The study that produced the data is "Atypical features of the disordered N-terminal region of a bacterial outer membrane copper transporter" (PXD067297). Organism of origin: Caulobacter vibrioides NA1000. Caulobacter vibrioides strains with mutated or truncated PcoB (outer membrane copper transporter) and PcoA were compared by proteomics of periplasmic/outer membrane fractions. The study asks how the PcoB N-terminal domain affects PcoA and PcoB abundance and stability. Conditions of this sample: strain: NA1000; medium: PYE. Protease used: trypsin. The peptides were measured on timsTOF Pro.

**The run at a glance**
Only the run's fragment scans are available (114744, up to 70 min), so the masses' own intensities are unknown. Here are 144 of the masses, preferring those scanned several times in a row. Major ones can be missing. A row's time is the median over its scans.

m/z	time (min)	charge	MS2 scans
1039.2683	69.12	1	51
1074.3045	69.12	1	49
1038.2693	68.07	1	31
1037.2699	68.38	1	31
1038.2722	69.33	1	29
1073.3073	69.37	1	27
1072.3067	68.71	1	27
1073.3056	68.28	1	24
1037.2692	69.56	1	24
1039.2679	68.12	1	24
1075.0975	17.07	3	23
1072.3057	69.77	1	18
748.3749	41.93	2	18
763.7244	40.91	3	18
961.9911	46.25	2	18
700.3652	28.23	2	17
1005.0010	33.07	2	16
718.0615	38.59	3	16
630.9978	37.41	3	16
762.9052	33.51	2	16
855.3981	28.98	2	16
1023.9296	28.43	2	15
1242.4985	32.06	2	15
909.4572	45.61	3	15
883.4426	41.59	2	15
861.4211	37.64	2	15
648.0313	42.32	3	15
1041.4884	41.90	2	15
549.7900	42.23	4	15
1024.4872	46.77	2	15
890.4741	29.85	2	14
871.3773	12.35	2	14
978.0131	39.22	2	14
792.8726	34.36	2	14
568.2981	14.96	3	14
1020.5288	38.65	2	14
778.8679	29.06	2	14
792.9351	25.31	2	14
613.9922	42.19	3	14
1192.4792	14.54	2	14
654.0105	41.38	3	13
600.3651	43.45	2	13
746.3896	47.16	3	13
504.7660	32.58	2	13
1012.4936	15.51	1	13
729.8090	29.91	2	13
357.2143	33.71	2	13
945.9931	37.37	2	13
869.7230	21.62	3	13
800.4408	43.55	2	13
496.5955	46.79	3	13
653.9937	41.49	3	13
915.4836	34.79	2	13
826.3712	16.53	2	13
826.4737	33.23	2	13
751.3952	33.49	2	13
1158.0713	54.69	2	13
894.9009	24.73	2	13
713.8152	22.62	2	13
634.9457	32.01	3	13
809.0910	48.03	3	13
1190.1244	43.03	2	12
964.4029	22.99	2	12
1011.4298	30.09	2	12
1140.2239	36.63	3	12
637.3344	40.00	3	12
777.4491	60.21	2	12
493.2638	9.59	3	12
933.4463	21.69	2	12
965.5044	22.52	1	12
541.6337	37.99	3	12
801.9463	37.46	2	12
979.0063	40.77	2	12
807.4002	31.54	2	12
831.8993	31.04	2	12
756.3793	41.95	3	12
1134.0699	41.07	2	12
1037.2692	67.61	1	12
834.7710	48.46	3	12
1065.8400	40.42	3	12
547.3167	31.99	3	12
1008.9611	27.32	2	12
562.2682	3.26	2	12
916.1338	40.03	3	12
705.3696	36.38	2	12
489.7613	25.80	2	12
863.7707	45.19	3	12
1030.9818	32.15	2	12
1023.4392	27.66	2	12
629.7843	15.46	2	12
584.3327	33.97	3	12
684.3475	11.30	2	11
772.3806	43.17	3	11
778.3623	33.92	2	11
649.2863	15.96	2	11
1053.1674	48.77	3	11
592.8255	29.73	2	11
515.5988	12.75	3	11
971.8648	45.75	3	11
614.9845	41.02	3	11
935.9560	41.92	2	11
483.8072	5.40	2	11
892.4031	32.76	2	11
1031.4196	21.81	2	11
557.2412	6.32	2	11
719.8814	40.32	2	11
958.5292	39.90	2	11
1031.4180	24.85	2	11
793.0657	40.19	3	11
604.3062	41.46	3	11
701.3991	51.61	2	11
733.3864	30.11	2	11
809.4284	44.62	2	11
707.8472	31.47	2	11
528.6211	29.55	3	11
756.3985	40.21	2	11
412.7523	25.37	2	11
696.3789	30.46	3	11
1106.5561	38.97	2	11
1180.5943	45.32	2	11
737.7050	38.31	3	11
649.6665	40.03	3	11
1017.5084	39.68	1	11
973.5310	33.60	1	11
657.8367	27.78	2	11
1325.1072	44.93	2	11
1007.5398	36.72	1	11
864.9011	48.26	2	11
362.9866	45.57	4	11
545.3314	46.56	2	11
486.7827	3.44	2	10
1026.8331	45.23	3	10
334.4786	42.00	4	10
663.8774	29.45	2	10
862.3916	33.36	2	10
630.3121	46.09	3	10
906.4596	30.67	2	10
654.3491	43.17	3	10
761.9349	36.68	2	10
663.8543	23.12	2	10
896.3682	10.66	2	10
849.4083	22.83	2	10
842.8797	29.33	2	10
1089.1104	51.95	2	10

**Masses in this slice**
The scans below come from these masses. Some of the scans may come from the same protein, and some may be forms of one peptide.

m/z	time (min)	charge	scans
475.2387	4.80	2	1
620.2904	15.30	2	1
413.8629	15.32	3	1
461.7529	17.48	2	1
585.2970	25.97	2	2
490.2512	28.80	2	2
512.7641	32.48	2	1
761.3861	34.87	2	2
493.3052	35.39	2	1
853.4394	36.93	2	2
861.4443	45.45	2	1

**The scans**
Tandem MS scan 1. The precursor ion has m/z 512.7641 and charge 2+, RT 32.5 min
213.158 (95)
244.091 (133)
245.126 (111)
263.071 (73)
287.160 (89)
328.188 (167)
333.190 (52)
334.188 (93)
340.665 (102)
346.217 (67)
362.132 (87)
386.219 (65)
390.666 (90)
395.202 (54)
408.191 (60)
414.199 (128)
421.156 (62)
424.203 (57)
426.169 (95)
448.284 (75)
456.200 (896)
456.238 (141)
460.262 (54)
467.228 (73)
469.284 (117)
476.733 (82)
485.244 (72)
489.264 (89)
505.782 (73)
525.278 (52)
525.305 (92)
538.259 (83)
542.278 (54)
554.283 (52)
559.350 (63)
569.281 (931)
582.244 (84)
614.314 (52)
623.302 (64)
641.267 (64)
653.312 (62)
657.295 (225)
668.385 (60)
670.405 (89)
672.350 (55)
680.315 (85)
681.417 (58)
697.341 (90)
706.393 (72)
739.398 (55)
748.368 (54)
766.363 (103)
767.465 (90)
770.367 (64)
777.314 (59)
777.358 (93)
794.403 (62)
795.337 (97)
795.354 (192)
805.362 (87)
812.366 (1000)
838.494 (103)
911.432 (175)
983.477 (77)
Interpretation: LVDQIGWGH
Confidence in the match: almost certain
Peak annotations:
b2 213.158
internal DQ 244.091
b3 328.188
y6-17^2 340.665
internal DQIG 414.199
y4 456.200
b4 456.238
y5 569.281
y6-17 680.315
y6 697.341
y7-17 795.337
y7 812.366
y8 911.432

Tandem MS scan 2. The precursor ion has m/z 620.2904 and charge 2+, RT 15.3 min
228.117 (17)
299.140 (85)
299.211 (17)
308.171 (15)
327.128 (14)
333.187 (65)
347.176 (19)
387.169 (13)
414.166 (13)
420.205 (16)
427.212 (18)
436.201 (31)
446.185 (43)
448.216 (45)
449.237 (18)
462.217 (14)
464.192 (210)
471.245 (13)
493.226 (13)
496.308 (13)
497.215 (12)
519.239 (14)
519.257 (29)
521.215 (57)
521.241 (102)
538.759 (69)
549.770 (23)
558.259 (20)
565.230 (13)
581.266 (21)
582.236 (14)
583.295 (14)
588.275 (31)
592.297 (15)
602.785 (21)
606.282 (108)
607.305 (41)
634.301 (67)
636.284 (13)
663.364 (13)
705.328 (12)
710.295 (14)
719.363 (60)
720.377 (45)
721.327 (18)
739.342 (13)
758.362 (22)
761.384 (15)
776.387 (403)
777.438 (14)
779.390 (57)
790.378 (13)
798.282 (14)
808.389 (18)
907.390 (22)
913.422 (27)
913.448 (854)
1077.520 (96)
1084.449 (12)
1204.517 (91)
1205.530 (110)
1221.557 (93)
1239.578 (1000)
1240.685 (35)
Interpretation: YYHGLSADSAR
Confidence in the match: almost certain
Peak annotations:
a2 299.140
internal HGL 308.171
b2 327.128
y3 333.187
a3 436.201
b3-18 446.185
y4 448.216
b3 464.192
y5 519.257
b4 521.215
y10^2 538.759
y6-18 588.275
y6 606.282
b5 634.301
y7 719.363
b6 721.327
y8 776.387
b8 907.390
y9 913.448
precursor 1239.578

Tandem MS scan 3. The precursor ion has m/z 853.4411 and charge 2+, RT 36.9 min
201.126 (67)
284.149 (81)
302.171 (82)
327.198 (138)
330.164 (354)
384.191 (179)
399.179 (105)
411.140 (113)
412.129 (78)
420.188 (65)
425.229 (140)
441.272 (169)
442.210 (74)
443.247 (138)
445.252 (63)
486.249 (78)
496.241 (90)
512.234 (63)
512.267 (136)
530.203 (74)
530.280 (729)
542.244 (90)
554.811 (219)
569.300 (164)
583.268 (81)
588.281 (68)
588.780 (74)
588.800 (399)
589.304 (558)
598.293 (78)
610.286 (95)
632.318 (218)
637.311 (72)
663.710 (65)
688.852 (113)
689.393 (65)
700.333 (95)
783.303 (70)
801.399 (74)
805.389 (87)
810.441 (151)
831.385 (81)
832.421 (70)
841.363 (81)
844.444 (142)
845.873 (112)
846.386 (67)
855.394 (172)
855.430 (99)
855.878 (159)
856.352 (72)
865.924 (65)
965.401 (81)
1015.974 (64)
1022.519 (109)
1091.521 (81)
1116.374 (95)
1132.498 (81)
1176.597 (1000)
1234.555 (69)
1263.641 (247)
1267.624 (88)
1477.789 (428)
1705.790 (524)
Interpretation: DITLSPGPDAGLEPAPR
Confidence in the match: highly likely
Peak annotations:
a3 302.171
b3 330.164
b4 443.247
b5-18 512.267
b5 530.280
y5 569.300
internal PDAGLE 583.268
y12^2 588.800
y12^2 M+1 589.304
y13^2 632.318
y14^2 688.852
y8 810.441
y10 1022.519
y12 1176.597

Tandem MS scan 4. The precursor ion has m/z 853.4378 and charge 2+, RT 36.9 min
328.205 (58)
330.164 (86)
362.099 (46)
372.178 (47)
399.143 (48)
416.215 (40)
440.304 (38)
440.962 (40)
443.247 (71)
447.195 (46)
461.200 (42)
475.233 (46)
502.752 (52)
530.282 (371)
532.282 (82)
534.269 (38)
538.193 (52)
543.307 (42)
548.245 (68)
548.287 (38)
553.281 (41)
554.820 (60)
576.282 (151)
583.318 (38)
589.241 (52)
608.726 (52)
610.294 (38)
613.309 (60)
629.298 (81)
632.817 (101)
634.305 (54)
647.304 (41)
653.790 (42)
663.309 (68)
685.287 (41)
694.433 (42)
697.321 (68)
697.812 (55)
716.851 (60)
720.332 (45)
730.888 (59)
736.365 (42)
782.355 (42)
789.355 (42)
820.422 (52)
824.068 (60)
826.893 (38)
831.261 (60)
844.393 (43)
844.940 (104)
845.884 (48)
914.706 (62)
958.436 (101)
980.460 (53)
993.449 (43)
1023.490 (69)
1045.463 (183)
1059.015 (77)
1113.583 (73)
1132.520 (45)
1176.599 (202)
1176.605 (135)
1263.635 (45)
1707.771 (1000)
The same precursor as scan 3 and at about the same time. Recurring here: scan 3's b3, b4, b5 and y12.
Interpretation: DITLSPGPDAGLEPAPR
Confidence in the match: about even
Peak annotations:
b3 330.164
b4 443.247
y10-18^2 502.752
b5 530.282
precursor-17^2 844.940
y12 1176.599
y13 1263.635
Probable co-eluting peptide: GSLGGGFSSGGFSGGSFSR (2+, m/z 854.39): y6 610.294, b8 663.309, y7 697.321, y8 844.393, y10 958.436, y11 1045.463

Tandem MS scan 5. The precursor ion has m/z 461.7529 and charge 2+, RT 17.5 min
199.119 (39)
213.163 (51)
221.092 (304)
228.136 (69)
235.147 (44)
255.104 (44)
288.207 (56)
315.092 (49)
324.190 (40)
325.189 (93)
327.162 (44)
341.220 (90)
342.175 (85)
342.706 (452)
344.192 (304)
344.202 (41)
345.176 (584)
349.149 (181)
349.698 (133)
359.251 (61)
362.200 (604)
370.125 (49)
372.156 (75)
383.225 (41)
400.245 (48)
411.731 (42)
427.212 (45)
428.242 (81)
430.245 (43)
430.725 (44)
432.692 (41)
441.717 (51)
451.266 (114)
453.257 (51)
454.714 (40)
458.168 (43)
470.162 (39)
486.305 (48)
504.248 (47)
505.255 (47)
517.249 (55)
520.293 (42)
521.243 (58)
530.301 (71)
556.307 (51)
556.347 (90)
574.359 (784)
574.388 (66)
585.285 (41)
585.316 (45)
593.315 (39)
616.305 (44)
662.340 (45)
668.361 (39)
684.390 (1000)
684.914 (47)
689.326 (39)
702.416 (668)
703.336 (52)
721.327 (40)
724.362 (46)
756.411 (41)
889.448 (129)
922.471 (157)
Interpretation: GYQIVQSK
Confidence in the match: more likely than not
Peak annotations:
b2 221.092
internal VQ 228.136
internal QIV 341.220
y6-18^2 342.706
y3-18 344.192
y3-17 345.176
b3 349.149
y3 362.200
y5-18 556.347
y5 574.359
y6 702.416

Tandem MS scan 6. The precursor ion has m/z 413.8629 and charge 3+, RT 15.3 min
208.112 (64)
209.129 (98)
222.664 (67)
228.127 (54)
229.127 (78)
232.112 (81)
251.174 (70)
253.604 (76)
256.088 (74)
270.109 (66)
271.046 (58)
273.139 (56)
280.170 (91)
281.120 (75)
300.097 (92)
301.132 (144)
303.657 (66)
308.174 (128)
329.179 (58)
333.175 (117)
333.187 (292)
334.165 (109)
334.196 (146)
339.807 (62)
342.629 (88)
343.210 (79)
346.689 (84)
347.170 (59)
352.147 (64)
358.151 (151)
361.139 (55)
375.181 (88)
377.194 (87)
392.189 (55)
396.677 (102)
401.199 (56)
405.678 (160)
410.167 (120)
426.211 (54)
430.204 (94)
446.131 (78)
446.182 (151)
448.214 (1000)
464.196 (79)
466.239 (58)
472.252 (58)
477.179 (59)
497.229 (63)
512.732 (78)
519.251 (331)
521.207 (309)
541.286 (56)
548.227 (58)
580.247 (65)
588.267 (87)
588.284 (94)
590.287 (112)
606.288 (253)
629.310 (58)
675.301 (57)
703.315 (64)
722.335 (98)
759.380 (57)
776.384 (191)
Same neutral mass as scan 2, in a different charge state and at about the same time. The peaks in common include that scan's b3, b4, y3, y4, y5, y6 and y8.
Interpretation: YYHGLSADSAR
Confidence in the match: almost certain
Peak annotations:
y2-17 229.127
internal HGL 308.174
internal GLSA 329.179
y3 333.187
internal YHG 358.151
y4-18 430.204
b3-18 446.182
y4 448.214
b3 464.196
y5 519.251
b4 521.207
y6-18 588.267
y6 606.288
b6-18 703.315
y8 776.384

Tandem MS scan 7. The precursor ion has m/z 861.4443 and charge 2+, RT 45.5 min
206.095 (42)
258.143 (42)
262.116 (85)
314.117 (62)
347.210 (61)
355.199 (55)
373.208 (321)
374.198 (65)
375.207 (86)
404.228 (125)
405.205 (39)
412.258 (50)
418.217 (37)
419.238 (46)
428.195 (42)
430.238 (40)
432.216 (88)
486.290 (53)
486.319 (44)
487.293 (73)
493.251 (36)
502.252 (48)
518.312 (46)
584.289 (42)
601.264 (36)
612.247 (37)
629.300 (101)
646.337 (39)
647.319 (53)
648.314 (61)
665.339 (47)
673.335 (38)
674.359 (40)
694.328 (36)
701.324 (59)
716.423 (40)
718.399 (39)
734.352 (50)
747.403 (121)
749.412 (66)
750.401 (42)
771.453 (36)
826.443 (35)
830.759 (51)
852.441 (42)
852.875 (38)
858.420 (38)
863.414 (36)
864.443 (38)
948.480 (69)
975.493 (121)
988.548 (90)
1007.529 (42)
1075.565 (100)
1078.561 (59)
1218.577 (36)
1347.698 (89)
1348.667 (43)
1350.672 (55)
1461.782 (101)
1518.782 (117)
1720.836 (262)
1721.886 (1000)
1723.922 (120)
Interpretation: GFGLGSQSQLNFLPEK
Confidence in the match: almost certain
Peak annotations:
y2-18 258.143
b3 262.116
a4 347.210
y3-18 355.199
y3 373.208
b4 375.207
a5 404.228
b5 432.216
y4 486.290
b7-18 629.300
b7 647.319
y12-18^2 665.339
y12^2 674.359
b8 734.352
y6 747.403
y14-18^2 750.401
precursor-18^2 852.441
b10 975.493
y8 988.548
y9 1075.565
b12-18 1218.577
y12 1347.698
precursor 1721.886

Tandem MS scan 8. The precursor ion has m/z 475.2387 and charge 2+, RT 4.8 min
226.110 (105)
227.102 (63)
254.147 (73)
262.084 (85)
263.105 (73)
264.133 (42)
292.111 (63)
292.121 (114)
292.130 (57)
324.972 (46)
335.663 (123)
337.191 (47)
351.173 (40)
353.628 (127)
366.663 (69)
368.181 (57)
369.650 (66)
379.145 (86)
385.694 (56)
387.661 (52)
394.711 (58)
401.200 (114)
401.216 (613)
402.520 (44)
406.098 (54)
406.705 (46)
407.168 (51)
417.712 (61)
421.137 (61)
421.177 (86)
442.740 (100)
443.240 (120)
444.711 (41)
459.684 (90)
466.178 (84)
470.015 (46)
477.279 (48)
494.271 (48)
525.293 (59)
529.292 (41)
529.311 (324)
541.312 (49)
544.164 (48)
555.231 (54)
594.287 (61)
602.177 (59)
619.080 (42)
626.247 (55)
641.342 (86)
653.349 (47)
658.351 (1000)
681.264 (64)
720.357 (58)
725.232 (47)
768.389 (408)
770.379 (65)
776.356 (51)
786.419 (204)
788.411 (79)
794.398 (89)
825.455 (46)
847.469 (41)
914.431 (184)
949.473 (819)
Interpretation: YQEKPER
Confidence in the match: highly likely
Peak annotations:
a2 264.133
b2 292.130
y3 401.216
b3 421.177
y4 529.311
y5 658.351
y6-18 768.389
y6 786.419
precursor 949.473

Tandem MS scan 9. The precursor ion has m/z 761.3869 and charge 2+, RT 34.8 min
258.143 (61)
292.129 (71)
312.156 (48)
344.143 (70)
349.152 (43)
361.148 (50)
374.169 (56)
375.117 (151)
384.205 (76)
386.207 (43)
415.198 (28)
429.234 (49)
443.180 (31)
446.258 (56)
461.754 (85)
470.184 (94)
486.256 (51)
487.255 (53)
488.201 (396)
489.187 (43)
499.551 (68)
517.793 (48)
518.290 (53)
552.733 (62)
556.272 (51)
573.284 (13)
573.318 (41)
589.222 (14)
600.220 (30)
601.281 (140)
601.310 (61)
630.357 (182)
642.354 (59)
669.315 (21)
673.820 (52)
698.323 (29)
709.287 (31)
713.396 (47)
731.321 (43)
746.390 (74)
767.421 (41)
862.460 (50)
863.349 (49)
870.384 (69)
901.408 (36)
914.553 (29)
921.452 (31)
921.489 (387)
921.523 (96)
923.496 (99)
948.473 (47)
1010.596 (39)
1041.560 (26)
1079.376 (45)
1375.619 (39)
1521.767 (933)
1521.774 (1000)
Interpretation: DSGDLIPGHGGLLDR
Confidence in the match: highly likely
Peak annotations:
b4 375.117
y7^2 384.205
y3-17 386.207
b5-18 470.184
b5 488.201
y10^2 517.793
y10^2 M+1 518.290
a6 573.284
b6 601.281
y6 630.357
b7 698.323
y7 767.421
y9 921.489
precursor 1521.767

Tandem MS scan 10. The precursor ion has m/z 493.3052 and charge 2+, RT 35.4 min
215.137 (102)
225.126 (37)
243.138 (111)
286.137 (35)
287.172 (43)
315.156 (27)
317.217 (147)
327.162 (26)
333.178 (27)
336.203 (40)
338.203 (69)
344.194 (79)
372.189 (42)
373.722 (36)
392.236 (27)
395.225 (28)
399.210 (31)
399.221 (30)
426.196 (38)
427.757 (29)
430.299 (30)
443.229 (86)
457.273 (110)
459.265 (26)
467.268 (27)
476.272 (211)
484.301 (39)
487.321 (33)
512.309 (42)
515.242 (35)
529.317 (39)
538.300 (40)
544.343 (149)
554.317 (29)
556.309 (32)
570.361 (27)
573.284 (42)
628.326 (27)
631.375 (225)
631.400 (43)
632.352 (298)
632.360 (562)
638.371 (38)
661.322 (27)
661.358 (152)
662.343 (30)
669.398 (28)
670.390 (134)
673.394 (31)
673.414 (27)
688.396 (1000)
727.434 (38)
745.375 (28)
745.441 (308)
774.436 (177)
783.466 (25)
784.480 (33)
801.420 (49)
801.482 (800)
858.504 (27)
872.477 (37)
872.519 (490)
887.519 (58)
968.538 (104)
Interpretation: IALGSGGLLGK
Confidence in the match: almost certain
Peak annotations:
y3 317.217
y9-18^2 392.236
y10-18^2 427.757
y4 430.299
precursor-18^2 484.301
y5 487.321
b7-18 538.300
y6 544.343
b7 556.309
y7 631.375
b8 669.398
y8-18 670.390
y8 688.396
y9-18 783.466
y9 801.482
y10 872.519
Probable co-eluting peptide: ELLGVELSK (2+, m/z 494.29): y4 476.272, b5 512.309, y6 632.360, y7 745.441

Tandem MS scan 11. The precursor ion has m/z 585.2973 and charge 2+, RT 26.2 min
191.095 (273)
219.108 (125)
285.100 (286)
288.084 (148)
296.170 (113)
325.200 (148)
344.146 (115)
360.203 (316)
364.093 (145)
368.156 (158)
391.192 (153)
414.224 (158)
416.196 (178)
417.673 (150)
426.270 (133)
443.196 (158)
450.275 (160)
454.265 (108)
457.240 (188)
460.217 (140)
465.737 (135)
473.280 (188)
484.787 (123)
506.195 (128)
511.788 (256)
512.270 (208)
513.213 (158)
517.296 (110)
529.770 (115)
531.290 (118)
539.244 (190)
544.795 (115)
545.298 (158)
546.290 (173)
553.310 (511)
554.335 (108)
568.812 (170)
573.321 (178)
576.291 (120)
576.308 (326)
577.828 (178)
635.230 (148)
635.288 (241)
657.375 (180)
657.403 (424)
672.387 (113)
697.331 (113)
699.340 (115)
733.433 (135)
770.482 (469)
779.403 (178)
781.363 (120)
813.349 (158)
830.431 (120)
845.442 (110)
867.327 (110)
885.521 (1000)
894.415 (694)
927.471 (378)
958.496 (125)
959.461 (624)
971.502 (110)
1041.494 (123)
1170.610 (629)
Interpretation: none found

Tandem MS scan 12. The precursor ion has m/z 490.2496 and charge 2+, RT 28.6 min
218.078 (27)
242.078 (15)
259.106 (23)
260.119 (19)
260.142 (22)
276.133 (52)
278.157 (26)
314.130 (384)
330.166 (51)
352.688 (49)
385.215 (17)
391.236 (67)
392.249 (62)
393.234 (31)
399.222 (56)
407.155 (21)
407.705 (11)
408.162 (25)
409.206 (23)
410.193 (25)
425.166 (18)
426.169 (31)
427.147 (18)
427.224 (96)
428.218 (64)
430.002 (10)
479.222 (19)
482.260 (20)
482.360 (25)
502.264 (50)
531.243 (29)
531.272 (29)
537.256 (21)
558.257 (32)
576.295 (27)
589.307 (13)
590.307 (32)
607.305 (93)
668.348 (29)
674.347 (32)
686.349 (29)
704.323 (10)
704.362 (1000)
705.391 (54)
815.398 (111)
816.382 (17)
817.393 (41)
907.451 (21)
Interpretation: FQPSEIMK
Confidence in the match: highly likely
Peak annotations:
b2-17 259.106
y2-18 260.142
b2 276.133
y2 278.157
internal SEI 330.166
y6^2 352.688
y3 391.236
y7-18^2 407.705
y4-18 502.264
internal PSEIM 558.257
y5-18 589.307
y5 607.305
y6-18 686.349
y6 704.362
y7-17 815.398

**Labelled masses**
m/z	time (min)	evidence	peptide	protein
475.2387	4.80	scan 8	YQEKPER	MarR-family transcriptional regulator (A0A0H3CE90)
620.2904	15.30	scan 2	YYHGLSADSAR	rodA
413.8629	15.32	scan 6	YYHGLSADSAR	rodA
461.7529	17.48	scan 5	GYQIVQSK (uncertain)	rodA, if the peptide is right
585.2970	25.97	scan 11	unknown	-
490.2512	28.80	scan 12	FQPSEIMK	rodA
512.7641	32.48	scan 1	LVDQIGWGH	Phosphatidate cytidylyltransferase (A0A0H3C7X9)
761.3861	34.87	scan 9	DSGDLIPGHGGLLDR	Phosphatidate cytidylyltransferase (A0A0H3C7X9)
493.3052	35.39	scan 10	IALGSGGLLGK	rodA
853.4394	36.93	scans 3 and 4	DITLSPGPDAGLEPAPR	MarR-family transcriptional regulator (A0A0H3CE90)
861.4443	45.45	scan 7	GFGLGSQSQLNFLPEK	rodA

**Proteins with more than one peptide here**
- Scans 1 and 9: 2 peptides of Phosphatidate cytidylyltransferase (CCNA_01995, A0A0H3C7X9). These scans cover residues 243-257 and 273-281 of its 281 residues.
- Scans 2, 6, 7, 10 and 12: 4 peptides of Peptidoglycan glycosyltransferase MrdB (rodA, A0A0H3C9W3). These scans cover residues 118-125, 135-145 and 243-269 of its 385 residues. Scan 5 may belong here too.
- Scans 3 and 8: 2 peptides of MarR-family transcriptional regulator (CCNA_03210, A0A0H3CE90). These scans cover residues 147-163 and 242-248 of its 317 residues. Scan 4 may belong here too.